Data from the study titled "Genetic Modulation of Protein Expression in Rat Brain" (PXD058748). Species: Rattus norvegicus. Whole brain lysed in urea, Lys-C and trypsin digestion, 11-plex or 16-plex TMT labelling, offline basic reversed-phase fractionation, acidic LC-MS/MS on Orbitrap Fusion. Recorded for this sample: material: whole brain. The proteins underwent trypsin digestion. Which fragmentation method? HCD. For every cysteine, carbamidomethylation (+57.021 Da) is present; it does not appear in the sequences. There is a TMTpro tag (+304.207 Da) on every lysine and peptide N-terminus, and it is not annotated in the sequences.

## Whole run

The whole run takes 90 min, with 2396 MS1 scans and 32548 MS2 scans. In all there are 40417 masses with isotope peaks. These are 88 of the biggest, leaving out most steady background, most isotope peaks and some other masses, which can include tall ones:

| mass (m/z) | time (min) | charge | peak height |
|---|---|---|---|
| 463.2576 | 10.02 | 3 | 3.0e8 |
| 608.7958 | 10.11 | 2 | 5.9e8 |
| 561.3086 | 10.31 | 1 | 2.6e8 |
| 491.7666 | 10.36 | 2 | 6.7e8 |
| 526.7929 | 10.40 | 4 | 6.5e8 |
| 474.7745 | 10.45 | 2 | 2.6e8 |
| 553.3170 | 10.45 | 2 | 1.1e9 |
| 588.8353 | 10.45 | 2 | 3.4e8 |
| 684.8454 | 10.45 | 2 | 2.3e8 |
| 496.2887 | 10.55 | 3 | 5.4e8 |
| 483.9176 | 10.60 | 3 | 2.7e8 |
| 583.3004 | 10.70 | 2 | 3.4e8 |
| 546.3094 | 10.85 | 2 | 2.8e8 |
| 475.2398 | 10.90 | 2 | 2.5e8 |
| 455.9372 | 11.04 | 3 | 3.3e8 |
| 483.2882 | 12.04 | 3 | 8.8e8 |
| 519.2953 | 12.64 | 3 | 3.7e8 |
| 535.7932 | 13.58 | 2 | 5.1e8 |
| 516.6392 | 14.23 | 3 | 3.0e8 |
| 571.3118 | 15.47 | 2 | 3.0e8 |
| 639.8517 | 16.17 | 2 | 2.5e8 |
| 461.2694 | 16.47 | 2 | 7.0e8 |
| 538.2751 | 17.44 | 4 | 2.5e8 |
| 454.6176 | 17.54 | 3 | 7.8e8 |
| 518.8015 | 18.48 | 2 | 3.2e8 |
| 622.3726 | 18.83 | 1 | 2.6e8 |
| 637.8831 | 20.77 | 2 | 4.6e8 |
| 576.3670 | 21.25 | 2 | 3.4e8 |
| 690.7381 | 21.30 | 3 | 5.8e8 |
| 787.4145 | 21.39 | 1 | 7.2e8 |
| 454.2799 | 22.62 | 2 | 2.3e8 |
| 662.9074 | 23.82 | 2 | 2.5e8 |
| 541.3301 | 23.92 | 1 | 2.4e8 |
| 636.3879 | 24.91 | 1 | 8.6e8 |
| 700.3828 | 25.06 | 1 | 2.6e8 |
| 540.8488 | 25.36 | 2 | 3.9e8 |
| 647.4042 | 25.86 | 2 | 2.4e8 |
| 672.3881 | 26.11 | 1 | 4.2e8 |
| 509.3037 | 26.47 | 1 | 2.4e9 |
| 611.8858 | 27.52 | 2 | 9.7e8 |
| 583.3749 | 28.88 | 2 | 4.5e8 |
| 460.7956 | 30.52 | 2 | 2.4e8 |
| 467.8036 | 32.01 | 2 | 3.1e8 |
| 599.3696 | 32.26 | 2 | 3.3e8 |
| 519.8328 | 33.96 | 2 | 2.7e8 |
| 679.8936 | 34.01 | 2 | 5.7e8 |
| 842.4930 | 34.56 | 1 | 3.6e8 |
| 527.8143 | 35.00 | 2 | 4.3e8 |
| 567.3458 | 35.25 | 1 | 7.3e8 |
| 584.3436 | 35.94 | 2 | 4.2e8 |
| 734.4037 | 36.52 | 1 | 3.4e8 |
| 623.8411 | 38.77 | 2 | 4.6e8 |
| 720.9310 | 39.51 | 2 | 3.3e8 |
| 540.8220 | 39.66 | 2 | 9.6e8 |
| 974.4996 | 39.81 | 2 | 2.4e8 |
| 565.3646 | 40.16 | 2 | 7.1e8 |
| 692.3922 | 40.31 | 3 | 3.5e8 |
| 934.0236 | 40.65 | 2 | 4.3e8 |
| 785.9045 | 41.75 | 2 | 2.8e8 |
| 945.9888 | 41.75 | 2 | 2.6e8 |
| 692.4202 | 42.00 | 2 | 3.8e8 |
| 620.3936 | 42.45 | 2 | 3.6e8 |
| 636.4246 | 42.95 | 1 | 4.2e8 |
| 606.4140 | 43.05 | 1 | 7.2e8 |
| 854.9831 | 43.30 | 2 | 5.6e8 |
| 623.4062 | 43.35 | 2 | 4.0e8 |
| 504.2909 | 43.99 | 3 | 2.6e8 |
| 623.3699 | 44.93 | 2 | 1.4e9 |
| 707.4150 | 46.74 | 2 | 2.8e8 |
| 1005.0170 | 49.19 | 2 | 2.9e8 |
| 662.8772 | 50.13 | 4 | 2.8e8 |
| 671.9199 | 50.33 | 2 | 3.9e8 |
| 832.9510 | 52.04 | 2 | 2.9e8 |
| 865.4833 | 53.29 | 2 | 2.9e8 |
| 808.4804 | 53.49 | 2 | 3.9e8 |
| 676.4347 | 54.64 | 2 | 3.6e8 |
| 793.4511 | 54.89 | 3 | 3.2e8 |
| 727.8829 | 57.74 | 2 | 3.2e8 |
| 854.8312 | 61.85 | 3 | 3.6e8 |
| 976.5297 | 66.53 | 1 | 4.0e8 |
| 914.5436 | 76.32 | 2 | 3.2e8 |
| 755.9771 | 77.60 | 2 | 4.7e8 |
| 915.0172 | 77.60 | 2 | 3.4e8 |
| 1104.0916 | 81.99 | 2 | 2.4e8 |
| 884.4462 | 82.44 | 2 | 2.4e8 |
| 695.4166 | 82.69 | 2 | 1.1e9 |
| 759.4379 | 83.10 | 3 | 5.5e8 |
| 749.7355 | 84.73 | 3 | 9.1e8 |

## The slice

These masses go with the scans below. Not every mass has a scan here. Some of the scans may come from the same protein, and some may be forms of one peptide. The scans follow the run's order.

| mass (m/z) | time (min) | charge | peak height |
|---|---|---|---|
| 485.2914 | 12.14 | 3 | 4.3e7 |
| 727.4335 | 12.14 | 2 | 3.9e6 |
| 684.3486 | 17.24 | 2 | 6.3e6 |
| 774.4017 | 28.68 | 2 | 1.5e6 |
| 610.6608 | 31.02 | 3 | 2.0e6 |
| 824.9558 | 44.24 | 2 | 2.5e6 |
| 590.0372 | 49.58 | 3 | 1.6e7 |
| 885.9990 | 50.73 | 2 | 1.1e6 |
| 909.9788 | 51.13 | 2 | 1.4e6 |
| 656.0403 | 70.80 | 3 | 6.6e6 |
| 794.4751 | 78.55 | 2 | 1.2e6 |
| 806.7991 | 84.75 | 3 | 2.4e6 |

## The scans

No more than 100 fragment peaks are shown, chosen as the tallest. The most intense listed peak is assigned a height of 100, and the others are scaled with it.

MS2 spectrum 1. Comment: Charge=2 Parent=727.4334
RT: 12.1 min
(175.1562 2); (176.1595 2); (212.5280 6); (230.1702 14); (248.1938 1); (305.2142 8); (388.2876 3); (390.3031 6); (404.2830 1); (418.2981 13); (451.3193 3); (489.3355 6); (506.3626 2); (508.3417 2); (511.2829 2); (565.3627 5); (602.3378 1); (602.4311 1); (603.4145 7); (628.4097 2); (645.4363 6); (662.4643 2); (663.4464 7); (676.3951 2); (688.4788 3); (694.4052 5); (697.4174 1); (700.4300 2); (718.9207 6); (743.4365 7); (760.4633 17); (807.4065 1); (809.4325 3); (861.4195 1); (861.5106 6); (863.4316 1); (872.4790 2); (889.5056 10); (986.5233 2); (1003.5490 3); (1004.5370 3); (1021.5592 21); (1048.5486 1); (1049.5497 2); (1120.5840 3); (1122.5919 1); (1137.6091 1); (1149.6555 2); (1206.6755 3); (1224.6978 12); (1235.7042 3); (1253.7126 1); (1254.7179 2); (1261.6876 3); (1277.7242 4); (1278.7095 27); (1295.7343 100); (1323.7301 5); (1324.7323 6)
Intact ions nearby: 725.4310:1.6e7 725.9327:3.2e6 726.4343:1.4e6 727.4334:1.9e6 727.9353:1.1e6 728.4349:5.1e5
Best match: IARDEGGK
ID confidence: 0.99
Source protein: ADP/ATP translocase 2 (Slc25a5, Q09073)
Marked peaks:
m/z 305.2142: intact tag
m/z 390.3031: a1
m/z 418.2981: b1
m/z 451.3193: y1
m/z 489.3355: b2
m/z 508.3417: y2
m/z 565.3627: y3
m/z 628.4097: b3-NH3
m/z 645.4363: b3
m/z 676.3951: y4-H2O
m/z 694.4052: y4
m/z 718.9207: precursor-NH3^2
m/z 743.4365: b4-NH3
m/z 760.4633: b4
m/z 809.4325: y5
m/z 861.5106: a5
m/z 872.4790: b5-NH3
m/z 889.5056: b5
m/z 986.5233: b7-NH3
m/z 1003.5490: b7

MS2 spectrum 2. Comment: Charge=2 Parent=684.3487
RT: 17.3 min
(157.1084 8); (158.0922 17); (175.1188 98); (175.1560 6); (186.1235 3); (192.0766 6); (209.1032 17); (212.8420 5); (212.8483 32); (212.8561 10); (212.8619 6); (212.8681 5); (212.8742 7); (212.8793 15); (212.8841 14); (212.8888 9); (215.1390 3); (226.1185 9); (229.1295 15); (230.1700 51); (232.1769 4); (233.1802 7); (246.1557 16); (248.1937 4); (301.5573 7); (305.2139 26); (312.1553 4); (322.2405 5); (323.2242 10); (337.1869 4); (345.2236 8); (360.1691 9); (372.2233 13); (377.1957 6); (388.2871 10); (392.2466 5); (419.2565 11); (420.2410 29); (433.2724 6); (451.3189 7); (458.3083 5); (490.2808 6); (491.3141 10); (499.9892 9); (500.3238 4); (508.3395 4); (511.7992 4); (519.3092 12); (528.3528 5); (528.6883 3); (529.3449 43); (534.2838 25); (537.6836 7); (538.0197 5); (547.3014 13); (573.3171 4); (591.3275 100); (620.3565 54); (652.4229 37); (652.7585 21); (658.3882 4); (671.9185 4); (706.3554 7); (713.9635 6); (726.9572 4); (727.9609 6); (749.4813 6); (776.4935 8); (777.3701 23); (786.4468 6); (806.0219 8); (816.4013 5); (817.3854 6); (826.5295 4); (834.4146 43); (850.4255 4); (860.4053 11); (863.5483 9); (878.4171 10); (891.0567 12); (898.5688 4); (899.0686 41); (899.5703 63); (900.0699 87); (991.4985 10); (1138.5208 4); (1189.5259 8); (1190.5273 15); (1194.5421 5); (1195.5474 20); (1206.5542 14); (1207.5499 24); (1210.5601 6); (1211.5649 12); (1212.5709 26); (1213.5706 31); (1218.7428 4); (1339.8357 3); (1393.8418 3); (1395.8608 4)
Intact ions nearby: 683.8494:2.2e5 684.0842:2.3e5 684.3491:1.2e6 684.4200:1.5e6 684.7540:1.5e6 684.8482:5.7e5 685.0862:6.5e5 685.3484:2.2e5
Best match: NDQDTLMAR
ID confidence: 0.99
Source protein: Inositol polyphosphate-4-phosphatase type I A (Inpp4a, Q62784)
Marked peaks:
m/z 157.1084: y1-H2O
m/z 158.0922: y1-NH3
m/z 175.1188: y1
m/z 229.1295: y2-NH3
m/z 246.1557: y2
m/z 305.2139: intact tag
m/z 360.1691: y3-NH3
m/z 377.1957: y3
m/z 419.2565: b1
m/z 490.2808: y4
m/z 534.2838: b2
m/z 573.3171: y5-H2O
m/z 591.3275: y5
m/z 706.3554: y6
m/z 777.3701: b4
m/z 816.4013: y7-H2O
m/z 817.3854: y7-NH3
m/z 834.4146: y7
m/z 850.4255: a5
m/z 860.4053: b5-H2O
m/z 878.4171: b5
m/z 991.4985: b6

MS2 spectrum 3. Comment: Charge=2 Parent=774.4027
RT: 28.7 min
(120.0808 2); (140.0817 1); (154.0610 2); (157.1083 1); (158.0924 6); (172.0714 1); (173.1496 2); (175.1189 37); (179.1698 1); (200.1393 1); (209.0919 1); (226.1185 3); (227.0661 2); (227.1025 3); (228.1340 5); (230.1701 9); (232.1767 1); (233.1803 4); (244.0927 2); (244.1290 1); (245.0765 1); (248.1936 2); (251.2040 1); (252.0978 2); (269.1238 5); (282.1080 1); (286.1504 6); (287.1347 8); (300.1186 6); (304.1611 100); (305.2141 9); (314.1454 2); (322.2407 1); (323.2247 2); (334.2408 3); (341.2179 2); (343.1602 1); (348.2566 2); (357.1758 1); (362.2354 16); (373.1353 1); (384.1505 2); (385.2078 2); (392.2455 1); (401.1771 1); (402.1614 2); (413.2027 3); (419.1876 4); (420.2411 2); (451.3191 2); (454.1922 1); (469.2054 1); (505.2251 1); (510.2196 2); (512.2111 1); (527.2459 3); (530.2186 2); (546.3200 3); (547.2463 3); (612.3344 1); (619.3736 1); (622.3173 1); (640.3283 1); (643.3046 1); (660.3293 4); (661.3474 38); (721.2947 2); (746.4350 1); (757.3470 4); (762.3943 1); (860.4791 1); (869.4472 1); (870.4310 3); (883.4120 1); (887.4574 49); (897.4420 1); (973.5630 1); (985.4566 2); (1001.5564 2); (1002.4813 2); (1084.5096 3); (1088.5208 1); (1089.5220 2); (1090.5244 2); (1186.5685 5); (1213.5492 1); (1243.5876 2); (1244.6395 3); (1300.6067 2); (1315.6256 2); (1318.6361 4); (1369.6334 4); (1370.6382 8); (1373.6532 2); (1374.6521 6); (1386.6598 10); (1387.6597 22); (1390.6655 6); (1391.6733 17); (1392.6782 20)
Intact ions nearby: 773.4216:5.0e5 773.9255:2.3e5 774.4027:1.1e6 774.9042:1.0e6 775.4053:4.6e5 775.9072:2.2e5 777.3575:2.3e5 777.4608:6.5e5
Best match: GPSDINLQDER
ID confidence: 0.99
Source protein: Rho GTPase activating protein 23 (Arhgap23, F1M2D4)
Marked peaks:
m/z 157.1083: y1-H2O
m/z 158.0924: y1-NH3
m/z 175.1189: y1
m/z 200.1393: internal IN-CO
m/z 227.0661: internal DE-H2O
m/z 228.1340: internal IN
m/z 244.0927: internal QD
m/z 245.0765: internal DE
m/z 282.1080: internal PSD-H2O
m/z 286.1504: y2-H2O
m/z 287.1347: y2-NH3
m/z 300.1186: internal PSD
m/z 304.1611: y2
m/z 305.2141: intact tag
m/z 334.2408: a1
m/z 341.2179: internal INL
m/z 343.1602: internal DIN
m/z 357.1758: internal LQD
m/z 362.2354: b1
m/z 373.1353: internal QDE
m/z 401.1771: y3-H2O
m/z 402.1614: y3-NH3
m/z 413.2027: internal PSDI
m/z 419.1876: y3
m/z 527.2459: internal PSDIN
m/z 530.2186: y4-NH3
m/z 546.3200: b3
m/z 547.2463: y4
m/z 640.3283: internal PSDINL
m/z 643.3046: y5-NH3
m/z 660.3293: y5
m/z 661.3474: b4
m/z 757.3470: y6-NH3
m/z 869.4472: y7-H2O
m/z 870.4310: y7-NH3
m/z 887.4574: y7
m/z 973.5630: a7
m/z 985.4566: y8-NH3
m/z 1001.5564: b7
m/z 1002.4813: y8
m/z 1089.5220: y9
m/z 1090.5244: y9 iso1
m/z 1186.5685: y10
m/z 1244.6395: b9

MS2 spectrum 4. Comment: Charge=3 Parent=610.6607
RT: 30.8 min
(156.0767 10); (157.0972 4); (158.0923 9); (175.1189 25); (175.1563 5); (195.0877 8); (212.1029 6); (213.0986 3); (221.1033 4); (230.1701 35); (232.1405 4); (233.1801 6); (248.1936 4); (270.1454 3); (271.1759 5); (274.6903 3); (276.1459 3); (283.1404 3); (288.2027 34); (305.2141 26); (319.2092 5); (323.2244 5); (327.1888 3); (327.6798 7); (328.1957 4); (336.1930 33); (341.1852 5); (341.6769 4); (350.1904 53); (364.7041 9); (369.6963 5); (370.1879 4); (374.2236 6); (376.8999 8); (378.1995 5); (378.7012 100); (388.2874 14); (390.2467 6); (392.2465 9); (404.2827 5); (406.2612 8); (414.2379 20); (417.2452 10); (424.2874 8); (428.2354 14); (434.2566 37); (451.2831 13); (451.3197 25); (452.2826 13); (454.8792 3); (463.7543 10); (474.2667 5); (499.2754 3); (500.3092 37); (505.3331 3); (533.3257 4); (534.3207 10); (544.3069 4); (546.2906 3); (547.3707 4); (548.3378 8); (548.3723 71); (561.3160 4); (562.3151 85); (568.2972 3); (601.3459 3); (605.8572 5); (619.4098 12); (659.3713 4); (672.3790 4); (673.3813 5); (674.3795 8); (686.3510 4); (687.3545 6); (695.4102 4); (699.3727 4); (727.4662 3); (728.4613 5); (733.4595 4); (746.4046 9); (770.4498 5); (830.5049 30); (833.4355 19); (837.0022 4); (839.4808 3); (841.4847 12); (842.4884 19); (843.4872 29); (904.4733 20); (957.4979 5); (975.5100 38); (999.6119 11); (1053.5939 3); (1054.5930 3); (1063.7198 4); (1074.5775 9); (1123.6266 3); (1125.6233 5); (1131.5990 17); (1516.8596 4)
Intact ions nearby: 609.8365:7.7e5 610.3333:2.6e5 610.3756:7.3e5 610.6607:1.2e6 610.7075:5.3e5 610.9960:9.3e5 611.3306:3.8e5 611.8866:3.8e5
Best match: EQHGVAASSLEELR
ID confidence: 0.99
Source protein: DNA fragmentation factor subunit alpha (Dffa, A0ABK0LL66)
Marked peaks:
m/z 157.0972: internal GV
m/z 158.0923: y1-NH3
m/z 175.1189: y1
m/z 195.0877: internal HG
m/z 271.1759: y2-NH3
m/z 288.2027: y2
m/z 305.2141: intact tag
m/z 341.1852: b3-H2O^2
m/z 341.6769: b3-NH3^2
m/z 350.1904: b3^2
m/z 364.7041: y6-H2O^2
m/z 369.6963: b4-H2O^2
m/z 370.1879: b4-NH3^2
m/z 378.7012: b4^2
m/z 406.2612: a1
m/z 417.2452: y3
m/z 428.2354: b5^2
m/z 434.2566: b1
m/z 463.7543: b6^2
m/z 499.2754: b7^2
m/z 534.3207: a2
m/z 544.3069: b2-H2O
m/z 546.2906: y4
m/z 562.3151: b2
m/z 659.3713: y5
m/z 699.3727: b3
m/z 746.4046: y6
m/z 833.4355: y7
m/z 904.4733: y8
m/z 957.4979: y9-H2O
m/z 975.5100: y9
m/z 1074.5775: y10
m/z 1131.5990: y11

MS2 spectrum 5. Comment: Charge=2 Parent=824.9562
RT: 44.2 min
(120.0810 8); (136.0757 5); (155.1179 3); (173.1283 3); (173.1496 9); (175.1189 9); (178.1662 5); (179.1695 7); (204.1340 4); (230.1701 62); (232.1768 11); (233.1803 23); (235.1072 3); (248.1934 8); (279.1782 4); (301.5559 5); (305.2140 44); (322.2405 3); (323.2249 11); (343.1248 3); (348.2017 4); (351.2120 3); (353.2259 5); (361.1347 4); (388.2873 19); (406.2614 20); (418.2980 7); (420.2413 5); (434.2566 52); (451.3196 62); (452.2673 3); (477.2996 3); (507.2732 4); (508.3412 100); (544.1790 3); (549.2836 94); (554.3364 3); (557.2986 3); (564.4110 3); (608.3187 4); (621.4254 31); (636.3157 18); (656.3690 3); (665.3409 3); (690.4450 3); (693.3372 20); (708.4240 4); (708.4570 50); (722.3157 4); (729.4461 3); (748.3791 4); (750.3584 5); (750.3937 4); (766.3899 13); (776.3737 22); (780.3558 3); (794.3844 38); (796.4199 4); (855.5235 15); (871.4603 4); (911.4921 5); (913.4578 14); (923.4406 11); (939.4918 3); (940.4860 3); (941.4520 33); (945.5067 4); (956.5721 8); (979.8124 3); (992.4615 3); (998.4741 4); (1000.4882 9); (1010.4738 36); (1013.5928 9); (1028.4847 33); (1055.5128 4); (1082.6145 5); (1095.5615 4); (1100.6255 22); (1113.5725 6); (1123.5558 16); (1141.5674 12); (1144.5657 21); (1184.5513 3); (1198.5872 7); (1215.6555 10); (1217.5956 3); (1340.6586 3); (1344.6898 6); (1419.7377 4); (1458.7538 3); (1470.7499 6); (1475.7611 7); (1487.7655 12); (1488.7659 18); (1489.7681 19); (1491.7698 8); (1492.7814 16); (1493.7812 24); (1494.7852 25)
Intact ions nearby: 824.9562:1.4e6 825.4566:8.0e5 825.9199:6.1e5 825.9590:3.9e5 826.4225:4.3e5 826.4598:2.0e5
Best match: EDSGTFSLGK
ID confidence: 0.99
Source protein: Interferon-inducible double-stranded RNA-dependent protein kinase activator A (Prkra, Q4V8C7)
Marked peaks:
m/z 120.0810: immonium F
m/z 235.1072: internal FS
m/z 305.2140: intact tag
m/z 361.1347: internal DSGT
m/z 406.2614: a1
m/z 434.2566: b1
m/z 451.3196: y1
m/z 508.3412: y2
m/z 549.2836: b2
m/z 621.4254: y3
m/z 636.3157: b3
m/z 665.3409: a4
m/z 690.4450: y4-H2O
m/z 693.3372: b4
m/z 708.4570: y4
m/z 766.3899: a5
m/z 776.3737: b5-H2O
m/z 794.3844: b5
m/z 855.5235: y5
m/z 913.4578: a6
m/z 923.4406: b6-H2O
m/z 941.4520: b6
m/z 956.5721: y6
m/z 1000.4882: a7
m/z 1010.4738: b7-H2O
m/z 1013.5928: y7
m/z 1028.4847: b7
m/z 1082.6145: y8-H2O
m/z 1100.6255: y8
m/z 1113.5725: a8
m/z 1123.5558: b8-H2O
m/z 1141.5674: b8
m/z 1198.5872: b9
m/z 1215.6555: y9

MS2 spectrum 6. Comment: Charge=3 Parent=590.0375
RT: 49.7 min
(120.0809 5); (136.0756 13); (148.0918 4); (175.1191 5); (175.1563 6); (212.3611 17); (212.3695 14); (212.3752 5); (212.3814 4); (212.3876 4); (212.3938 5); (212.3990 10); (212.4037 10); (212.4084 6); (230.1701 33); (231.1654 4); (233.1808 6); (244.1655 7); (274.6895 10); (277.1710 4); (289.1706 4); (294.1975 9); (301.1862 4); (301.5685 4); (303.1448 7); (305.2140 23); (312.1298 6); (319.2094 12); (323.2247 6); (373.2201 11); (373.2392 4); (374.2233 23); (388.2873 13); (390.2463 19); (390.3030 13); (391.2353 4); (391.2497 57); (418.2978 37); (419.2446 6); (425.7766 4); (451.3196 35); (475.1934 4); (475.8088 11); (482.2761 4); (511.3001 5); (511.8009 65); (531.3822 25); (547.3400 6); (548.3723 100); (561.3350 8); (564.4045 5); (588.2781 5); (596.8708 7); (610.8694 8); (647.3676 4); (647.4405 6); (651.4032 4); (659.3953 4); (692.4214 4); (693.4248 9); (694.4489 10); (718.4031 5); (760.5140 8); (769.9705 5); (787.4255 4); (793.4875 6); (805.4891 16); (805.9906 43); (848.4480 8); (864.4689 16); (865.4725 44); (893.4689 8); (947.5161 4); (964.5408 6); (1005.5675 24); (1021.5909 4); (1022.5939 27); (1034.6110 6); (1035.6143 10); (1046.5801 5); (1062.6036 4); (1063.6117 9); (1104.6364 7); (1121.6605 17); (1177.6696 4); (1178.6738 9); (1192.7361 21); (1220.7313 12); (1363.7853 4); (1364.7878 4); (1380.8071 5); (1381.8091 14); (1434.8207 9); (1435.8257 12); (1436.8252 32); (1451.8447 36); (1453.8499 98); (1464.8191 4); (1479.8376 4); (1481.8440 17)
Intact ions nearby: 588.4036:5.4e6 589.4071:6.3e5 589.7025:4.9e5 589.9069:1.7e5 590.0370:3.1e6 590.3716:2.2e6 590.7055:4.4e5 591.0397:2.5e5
Best match: IASTIPPHVPK
ID confidence: 0.90
Source protein: TGF-beta receptor type-2 (Tgfbr2, P38438)
Marked peaks:
m/z 274.6895: y2^2
m/z 305.2140: intact tag
m/z 390.3030: a1
m/z 418.2978: b1
m/z 451.3196: y1
m/z 548.3723: y2
m/z 561.3350: b8^2
m/z 596.8708: y8^2
m/z 610.8694: b9^2
m/z 647.4405: y3
m/z 659.3953: b10^2
m/z 1121.6605: b8
m/z 1192.7361: y8
m/z 1220.7313: b9

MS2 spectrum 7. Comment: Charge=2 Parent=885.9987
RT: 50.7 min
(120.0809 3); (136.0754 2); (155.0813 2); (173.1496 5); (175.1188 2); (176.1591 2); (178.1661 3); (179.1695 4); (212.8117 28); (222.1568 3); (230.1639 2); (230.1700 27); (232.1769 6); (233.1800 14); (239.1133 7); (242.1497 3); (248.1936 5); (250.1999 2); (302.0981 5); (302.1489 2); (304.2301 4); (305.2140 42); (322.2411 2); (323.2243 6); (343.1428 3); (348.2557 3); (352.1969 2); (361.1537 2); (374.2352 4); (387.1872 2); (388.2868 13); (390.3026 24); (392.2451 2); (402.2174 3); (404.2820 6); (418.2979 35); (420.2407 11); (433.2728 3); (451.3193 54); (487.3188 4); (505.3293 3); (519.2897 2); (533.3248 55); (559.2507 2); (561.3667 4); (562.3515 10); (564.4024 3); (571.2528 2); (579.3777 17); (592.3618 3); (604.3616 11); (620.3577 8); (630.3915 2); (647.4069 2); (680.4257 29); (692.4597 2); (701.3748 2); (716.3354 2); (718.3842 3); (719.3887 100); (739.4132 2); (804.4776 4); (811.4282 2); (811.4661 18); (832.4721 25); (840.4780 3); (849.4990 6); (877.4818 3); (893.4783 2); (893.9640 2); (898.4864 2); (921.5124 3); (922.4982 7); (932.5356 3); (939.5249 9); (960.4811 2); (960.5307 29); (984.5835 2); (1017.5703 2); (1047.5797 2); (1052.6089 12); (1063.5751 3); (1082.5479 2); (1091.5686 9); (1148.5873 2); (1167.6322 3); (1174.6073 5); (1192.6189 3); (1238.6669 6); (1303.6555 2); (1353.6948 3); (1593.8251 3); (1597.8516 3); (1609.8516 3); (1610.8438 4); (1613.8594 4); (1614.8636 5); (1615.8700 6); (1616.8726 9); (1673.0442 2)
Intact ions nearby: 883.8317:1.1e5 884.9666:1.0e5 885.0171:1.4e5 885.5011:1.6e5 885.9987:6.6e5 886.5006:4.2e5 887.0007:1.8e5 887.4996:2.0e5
Best match: IDADIQMTQK
ID confidence: 0.99
Source protein: RAB, member of RAS oncogene family like 2 (Rabl2, A0A0G2QC52)
Marked peaks:
m/z 242.1497: internal IQ
m/z 302.0981: internal DAD
m/z 305.2140: intact tag
m/z 343.1428: internal QMT-H2O
m/z 361.1537: internal QMT
m/z 390.3026: a1
m/z 418.2979: b1
m/z 451.3193: y1
m/z 505.3293: a2
m/z 533.3248: b2
m/z 561.3667: y2-H2O
m/z 562.3515: y2-NH3
m/z 579.3777: y2
m/z 604.3616: b3
m/z 680.4257: y3
m/z 701.3748: b4-H2O
m/z 719.3887: b4
m/z 804.4776: a5
m/z 811.4661: y4
m/z 832.4721: b5
m/z 877.4818: precursor-NH3^2
m/z 921.5124: y5-H2O
m/z 922.4982: y5-NH3
m/z 932.5356: a6
m/z 939.5249: y5
m/z 960.5307: b6
m/z 1052.6089: y6
m/z 1063.5751: a7
m/z 1091.5686: b7
m/z 1167.6322: y7
m/z 1174.6073: b8-H2O
m/z 1192.6189: b8
m/z 1238.6669: y8
m/z 1303.6555: b9-NH3
m/z 1353.6948: y9

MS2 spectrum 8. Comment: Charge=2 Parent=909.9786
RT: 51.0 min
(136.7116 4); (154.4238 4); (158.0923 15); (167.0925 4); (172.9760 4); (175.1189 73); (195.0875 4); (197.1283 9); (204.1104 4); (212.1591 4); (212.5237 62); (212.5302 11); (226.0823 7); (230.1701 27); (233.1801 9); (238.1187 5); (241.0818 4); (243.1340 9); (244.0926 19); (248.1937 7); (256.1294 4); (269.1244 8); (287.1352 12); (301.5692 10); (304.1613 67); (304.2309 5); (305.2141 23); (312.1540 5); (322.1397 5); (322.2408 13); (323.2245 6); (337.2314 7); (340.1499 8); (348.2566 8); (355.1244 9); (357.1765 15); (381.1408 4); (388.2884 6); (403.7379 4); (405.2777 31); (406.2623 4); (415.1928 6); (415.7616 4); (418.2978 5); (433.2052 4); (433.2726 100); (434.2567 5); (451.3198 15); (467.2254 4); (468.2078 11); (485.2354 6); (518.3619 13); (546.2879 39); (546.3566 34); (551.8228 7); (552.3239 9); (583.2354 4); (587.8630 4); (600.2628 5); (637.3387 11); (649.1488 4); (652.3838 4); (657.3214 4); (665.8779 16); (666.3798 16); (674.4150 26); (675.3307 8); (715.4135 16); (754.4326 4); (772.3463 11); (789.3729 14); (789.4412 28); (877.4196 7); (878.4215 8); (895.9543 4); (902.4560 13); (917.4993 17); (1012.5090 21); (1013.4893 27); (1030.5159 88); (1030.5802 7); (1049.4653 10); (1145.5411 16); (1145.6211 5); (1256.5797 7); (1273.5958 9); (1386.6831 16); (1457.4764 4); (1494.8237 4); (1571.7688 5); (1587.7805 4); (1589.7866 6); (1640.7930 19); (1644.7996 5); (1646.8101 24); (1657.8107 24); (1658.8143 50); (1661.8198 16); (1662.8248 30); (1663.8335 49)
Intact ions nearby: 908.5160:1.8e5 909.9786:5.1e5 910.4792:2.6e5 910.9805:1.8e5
Best match: QIQDQLNELEER
ID confidence: 0.99
Source protein: RNA polymerase-associated protein RTF1 homolog (Rtf1, A0A8I6AGX2)
Marked peaks:
m/z 158.0923: y1-NH3
m/z 175.1189: y1
m/z 243.1340: internal EL
m/z 244.0926: internal QD
m/z 287.1352: y2-NH3
m/z 304.1613: y2
m/z 305.2141: intact tag
m/z 357.1765: internal IQD
m/z 405.2777: a1
m/z 415.1928: y3-H2O
m/z 433.2052: y3
m/z 433.2726: b1
m/z 485.2354: internal IQDQ
m/z 518.3619: a2
m/z 546.2879: y4
m/z 546.3566: b2
m/z 657.3214: y5-H2O
m/z 674.4150: b3
m/z 675.3307: y5
m/z 772.3463: y6-NH3
m/z 789.3729: y6
m/z 789.4412: b4
m/z 902.4560: y7
m/z 917.4993: b5
m/z 1012.5090: y8-H2O
m/z 1013.4893: y8-NH3
m/z 1030.5159: y8
m/z 1030.5802: b6
m/z 1145.5411: y9
m/z 1256.5797: y10-NH3
m/z 1273.5958: y10
m/z 1386.6831: y11

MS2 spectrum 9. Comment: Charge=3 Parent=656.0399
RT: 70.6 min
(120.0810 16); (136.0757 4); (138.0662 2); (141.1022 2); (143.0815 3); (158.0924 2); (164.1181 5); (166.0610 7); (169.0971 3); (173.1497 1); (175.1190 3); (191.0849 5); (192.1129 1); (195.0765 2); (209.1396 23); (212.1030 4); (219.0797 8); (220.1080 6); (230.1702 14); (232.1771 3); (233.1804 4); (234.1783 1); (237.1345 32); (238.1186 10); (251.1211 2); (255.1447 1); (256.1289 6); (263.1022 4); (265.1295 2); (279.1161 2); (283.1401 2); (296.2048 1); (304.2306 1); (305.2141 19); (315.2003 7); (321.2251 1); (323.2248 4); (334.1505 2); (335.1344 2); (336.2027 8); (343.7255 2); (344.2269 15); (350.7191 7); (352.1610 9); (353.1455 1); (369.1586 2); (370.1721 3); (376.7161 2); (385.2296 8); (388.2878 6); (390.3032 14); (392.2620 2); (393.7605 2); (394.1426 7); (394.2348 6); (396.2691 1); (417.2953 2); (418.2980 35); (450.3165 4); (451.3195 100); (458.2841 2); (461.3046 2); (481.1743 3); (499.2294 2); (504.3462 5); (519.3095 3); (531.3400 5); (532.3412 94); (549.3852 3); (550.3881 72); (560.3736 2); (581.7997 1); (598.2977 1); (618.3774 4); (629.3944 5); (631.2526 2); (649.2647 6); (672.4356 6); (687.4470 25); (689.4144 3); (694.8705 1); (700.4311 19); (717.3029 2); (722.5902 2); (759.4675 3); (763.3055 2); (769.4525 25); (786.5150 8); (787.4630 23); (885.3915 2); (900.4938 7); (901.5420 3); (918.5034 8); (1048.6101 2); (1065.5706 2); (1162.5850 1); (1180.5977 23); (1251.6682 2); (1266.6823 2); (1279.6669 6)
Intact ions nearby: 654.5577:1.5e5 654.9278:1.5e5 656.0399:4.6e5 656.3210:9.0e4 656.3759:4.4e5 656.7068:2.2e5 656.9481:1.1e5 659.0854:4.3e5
Best match: INPASMFDVHVK
ID confidence: 0.99
Source protein: a variant or close relative of Glycogen phosphorylase, brain form (Pygb, P53534)
Marked peaks:
m/z 120.0810: immonium F
m/z 141.1022: internal PA-CO
m/z 169.0971: internal PA
m/z 191.0849: internal SM-CO
m/z 209.1396: internal VH-CO
m/z 212.1030: internal NP
m/z 219.0797: internal SM
m/z 237.1345: internal VH
m/z 238.1186: internal PAS-H2O
m/z 251.1211: internal MF-CO
m/z 256.1289: internal PAS
m/z 263.1022: internal FD
m/z 279.1161: internal MF
m/z 283.1401: internal NPA
m/z 305.2141: intact tag
m/z 336.2027: internal VHV
m/z 344.2269: y3^2
m/z 352.1610: internal DVH
m/z 370.1721: internal NPAS
m/z 390.3032: a1
m/z 393.7605: y4^2
m/z 394.1426: internal MFD
m/z 418.2980: b1
m/z 451.3195: y1
m/z 481.1743: internal SMFD
m/z 499.2294: internal FDVH
m/z 504.3462: a2
m/z 532.3412: b2
m/z 550.3881: y2
m/z 629.3944: b3
m/z 649.2647: internal PASMFD
m/z 672.4356: a4
m/z 687.4470: y3
m/z 700.4311: b4
m/z 759.4675: a5
m/z 769.4525: b5-H2O
m/z 786.5150: y4
m/z 787.4630: b5
m/z 900.4938: b6-H2O
m/z 901.5420: y5
m/z 918.5034: b6
m/z 1048.6101: y6
m/z 1065.5706: b7
m/z 1162.5850: b8-H2O
m/z 1180.5977: b8
m/z 1251.6682: a9
m/z 1266.6823: y8
m/z 1279.6669: b9

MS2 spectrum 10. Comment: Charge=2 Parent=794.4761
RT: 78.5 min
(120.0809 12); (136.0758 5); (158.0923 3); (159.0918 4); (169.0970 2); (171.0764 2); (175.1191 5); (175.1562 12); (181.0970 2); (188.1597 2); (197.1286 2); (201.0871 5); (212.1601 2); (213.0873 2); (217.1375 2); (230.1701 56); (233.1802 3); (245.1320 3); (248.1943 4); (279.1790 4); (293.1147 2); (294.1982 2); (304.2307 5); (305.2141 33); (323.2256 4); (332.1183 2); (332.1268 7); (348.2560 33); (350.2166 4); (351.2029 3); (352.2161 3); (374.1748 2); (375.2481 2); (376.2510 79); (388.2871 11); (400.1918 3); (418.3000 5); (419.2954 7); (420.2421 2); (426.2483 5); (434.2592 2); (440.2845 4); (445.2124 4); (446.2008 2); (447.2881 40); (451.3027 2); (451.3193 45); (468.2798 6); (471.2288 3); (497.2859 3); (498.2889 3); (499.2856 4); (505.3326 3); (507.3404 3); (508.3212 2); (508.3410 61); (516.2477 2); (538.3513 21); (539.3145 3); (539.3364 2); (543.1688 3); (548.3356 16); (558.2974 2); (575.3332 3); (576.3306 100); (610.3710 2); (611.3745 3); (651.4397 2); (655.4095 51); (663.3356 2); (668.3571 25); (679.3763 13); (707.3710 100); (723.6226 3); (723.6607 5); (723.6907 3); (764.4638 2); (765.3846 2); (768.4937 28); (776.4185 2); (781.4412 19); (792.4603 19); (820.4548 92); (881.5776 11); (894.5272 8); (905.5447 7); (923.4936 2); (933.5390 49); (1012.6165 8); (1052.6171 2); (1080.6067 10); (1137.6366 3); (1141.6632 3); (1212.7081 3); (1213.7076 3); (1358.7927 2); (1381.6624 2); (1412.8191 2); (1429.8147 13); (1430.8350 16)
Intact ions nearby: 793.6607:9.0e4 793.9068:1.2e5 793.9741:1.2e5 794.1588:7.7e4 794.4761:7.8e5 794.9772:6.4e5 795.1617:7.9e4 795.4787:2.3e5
Best match: AAEMLLFGK
ID confidence: 0.99
Source protein: Enoyl-CoA delta isomerase 2 (Eci2, Q5XIC0)
Marked peaks:
m/z 120.0809: immonium F
m/z 201.0871: internal AE
m/z 217.1375: internal ML-CO
m/z 245.1320: internal ML
m/z 305.2141: intact tag
m/z 332.1268: internal AEM
m/z 348.2560: a1
m/z 374.1748: internal EML
m/z 376.2510: b1
m/z 419.2954: a2
m/z 445.2124: internal AEML
m/z 447.2881: b2
m/z 451.3193: y1
m/z 508.3410: y2
m/z 548.3356: a3
m/z 576.3306: b3
m/z 655.4095: y3
m/z 679.3763: a4
m/z 707.3710: b4
m/z 768.4937: y4
m/z 792.4603: a5
m/z 820.4548: b5
m/z 881.5776: y5
m/z 905.5447: a6
m/z 933.5390: b6
m/z 1012.6165: y6
m/z 1052.6171: a7
m/z 1080.6067: b7
m/z 1137.6366: b8
m/z 1141.6632: y7
m/z 1212.7081: y8
m/z 1213.7076: y8 iso1

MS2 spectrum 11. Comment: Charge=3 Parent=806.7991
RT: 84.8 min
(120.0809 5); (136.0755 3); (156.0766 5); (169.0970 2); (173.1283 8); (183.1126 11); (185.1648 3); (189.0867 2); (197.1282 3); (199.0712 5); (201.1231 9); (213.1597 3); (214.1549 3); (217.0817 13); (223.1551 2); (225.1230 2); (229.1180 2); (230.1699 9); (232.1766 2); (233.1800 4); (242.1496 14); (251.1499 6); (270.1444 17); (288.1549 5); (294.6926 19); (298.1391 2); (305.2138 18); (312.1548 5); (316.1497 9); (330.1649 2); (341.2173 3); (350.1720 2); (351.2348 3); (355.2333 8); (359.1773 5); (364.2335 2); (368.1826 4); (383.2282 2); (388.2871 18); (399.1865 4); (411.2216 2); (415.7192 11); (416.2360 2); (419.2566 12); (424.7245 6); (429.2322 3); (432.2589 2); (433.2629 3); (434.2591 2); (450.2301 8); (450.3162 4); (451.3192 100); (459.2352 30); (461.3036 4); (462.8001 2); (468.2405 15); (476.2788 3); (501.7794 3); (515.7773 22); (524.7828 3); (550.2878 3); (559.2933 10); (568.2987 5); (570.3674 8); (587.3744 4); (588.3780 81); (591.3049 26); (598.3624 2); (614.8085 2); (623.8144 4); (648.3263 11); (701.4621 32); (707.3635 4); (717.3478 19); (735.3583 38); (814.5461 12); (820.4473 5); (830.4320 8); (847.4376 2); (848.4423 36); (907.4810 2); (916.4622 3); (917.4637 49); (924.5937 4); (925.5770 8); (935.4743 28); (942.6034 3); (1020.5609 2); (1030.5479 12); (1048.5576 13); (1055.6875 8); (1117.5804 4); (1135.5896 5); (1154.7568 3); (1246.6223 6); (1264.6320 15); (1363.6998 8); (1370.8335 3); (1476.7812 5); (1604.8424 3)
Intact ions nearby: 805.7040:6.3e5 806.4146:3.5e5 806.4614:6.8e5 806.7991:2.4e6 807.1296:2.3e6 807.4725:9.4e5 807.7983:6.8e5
Best match: NGDGSLSISEVLQLLHK
ID confidence: 0.99
Source protein: Phosphoinositide phospholipase C (Plch2, A0A8I6GLE1)
Marked peaks:
m/z 173.1283: internal SL-CO
m/z 183.1126: internal SL-H2O
m/z 185.1648: internal VL-CO
m/z 189.0867: internal SE-CO
m/z 199.0712: internal SE-H2O
m/z 201.1231: internal SL
m/z 213.1597: internal VL
m/z 214.1549: internal LQ-CO
m/z 217.0817: internal SE
m/z 223.1551: internal LH-CO
m/z 229.1180: internal EV
m/z 242.1496: internal LQ
m/z 251.1499: internal LH
m/z 270.1444: internal SLS-H2O
m/z 288.1549: internal SLS
m/z 294.6926: y2^2
m/z 298.1391: internal SEV-H2O
m/z 305.2138: intact tag
m/z 312.1548: internal ISE-H2O
m/z 316.1497: internal SEV
m/z 330.1649: internal ISE
m/z 341.2173: internal VLQ
m/z 351.2348: y3^2
m/z 355.2333: internal LQL
m/z 364.2335: internal LLH
m/z 419.2566: b1
m/z 429.2322: internal ISEV
m/z 451.3192: y1
m/z 476.2788: b2
m/z 570.3674: y2-H2O
m/z 588.3780: y2
m/z 591.3049: b3
m/z 648.3263: b4
m/z 701.4621: y3
m/z 707.3635: a5
m/z 717.3478: b5-H2O
m/z 735.3583: b5
m/z 814.5461: y4
m/z 820.4473: a6
m/z 830.4320: b6-H2O
m/z 848.4423: b6
m/z 907.4810: a7
m/z 917.4637: b7-H2O
m/z 925.5770: y5-NH3
m/z 935.4743: b7
m/z 942.6034: y5
m/z 1020.5609: a8
m/z 1030.5479: b8-H2O
m/z 1048.5576: b8
m/z 1055.6875: y6
m/z 1117.5804: b9-H2O
m/z 1135.5896: b9
m/z 1154.7568: y7
m/z 1246.6223: b10-H2O
m/z 1264.6320: b10
m/z 1363.6998: b11
m/z 1370.8335: y9
m/z 1476.7812: b12
m/z 1604.8424: b13

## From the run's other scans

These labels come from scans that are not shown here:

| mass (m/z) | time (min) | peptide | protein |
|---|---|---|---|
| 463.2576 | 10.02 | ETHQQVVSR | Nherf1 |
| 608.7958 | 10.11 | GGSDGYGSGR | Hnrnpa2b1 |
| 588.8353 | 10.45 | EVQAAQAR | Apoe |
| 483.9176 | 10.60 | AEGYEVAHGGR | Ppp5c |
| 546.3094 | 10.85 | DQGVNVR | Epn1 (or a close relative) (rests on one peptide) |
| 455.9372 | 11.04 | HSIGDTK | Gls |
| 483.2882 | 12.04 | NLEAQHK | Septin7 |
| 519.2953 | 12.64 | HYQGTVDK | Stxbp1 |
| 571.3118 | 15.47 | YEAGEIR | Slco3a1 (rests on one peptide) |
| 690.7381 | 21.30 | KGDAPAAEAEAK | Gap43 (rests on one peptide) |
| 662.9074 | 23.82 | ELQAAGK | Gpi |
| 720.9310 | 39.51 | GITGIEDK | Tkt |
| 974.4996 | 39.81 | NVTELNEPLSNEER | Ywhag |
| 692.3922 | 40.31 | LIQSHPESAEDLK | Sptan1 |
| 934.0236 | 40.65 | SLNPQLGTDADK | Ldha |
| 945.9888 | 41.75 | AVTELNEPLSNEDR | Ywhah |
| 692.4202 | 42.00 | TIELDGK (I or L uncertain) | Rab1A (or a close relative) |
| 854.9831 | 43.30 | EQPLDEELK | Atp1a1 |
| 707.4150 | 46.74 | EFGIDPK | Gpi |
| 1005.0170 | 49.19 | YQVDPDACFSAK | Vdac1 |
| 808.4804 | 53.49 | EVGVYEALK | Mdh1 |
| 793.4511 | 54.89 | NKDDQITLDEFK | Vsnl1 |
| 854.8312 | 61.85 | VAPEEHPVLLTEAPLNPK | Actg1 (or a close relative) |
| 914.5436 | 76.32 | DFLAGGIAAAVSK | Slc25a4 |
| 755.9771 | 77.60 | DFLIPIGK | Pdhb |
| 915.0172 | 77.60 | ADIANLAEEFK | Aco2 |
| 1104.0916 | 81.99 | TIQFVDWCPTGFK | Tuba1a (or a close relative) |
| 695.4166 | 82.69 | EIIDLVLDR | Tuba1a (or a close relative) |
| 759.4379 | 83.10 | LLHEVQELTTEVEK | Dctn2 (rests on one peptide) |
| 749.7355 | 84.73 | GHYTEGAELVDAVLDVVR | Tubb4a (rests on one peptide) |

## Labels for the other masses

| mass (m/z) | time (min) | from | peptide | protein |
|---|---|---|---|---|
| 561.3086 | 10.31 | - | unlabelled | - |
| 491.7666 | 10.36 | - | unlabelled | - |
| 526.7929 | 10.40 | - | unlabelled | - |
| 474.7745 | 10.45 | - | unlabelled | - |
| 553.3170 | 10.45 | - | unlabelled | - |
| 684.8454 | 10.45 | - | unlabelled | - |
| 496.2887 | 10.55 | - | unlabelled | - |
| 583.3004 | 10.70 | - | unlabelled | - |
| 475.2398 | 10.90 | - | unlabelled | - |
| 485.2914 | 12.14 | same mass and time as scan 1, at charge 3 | IARDEGGK | Slc25a5 |
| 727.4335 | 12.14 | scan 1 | IARDEGGK | Slc25a5 |
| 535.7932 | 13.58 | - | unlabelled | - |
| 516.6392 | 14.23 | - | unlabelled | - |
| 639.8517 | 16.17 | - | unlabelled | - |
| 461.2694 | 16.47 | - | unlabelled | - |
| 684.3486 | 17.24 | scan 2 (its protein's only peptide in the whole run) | NDQDTLMAR | Inpp4a (rests on one peptide) |
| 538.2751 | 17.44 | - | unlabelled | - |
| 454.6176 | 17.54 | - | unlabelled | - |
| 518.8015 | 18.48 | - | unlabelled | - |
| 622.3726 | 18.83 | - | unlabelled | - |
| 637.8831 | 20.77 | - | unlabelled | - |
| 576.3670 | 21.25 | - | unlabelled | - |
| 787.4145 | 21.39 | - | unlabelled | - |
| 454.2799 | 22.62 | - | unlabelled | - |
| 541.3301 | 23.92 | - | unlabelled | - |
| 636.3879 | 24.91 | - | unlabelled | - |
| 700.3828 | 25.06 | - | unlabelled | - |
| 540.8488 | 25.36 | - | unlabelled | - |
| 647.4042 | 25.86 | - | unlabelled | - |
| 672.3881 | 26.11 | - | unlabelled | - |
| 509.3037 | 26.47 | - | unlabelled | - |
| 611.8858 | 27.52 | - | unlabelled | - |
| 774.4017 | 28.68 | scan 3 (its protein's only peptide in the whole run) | GPSDINLQDER | Arhgap23 (rests on one peptide) |
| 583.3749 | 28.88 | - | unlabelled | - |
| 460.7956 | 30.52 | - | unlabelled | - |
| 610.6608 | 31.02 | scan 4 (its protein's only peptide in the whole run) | EQHGVAASSLEELR | Dffa (rests on one peptide) |
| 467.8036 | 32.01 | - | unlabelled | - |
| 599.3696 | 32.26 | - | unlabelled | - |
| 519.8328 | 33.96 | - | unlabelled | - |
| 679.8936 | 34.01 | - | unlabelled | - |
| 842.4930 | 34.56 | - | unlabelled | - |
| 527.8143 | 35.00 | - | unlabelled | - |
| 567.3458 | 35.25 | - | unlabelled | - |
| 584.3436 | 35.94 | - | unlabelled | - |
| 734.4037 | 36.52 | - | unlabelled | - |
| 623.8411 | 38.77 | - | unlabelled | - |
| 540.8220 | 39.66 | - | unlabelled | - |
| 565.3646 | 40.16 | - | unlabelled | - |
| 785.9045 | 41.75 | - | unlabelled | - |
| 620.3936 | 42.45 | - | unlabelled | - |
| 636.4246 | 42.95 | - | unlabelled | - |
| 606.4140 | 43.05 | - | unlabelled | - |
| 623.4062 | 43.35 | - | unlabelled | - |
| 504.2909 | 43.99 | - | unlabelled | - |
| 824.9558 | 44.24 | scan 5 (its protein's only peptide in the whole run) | EDSGTFSLGK | Prkra (rests on one peptide) |
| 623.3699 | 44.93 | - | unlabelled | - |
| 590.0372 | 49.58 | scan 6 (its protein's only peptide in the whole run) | IASTIPPHVPK | Tgfbr2 (rests on one peptide) |
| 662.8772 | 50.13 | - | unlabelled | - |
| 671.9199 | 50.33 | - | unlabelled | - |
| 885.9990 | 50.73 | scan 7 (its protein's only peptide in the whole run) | IDADIQMTQK | Rabl2 (rests on one peptide) |
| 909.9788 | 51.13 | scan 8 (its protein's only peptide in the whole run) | QIQDQLNELEER | Rtf1 (rests on one peptide) |
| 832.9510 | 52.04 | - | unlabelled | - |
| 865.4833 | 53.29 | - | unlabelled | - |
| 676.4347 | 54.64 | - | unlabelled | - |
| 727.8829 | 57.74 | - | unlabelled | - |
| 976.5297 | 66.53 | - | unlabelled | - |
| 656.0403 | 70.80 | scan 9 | INPASMFDVHVK | a variant or close relative of Pygb |
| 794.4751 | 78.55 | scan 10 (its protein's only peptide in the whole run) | AAEMLLFGK | Eci2 (rests on one peptide) |
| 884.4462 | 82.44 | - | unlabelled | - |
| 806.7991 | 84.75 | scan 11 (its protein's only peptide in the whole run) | NGDGSLSISEVLQLLHK | Plch2 (rests on one peptide) |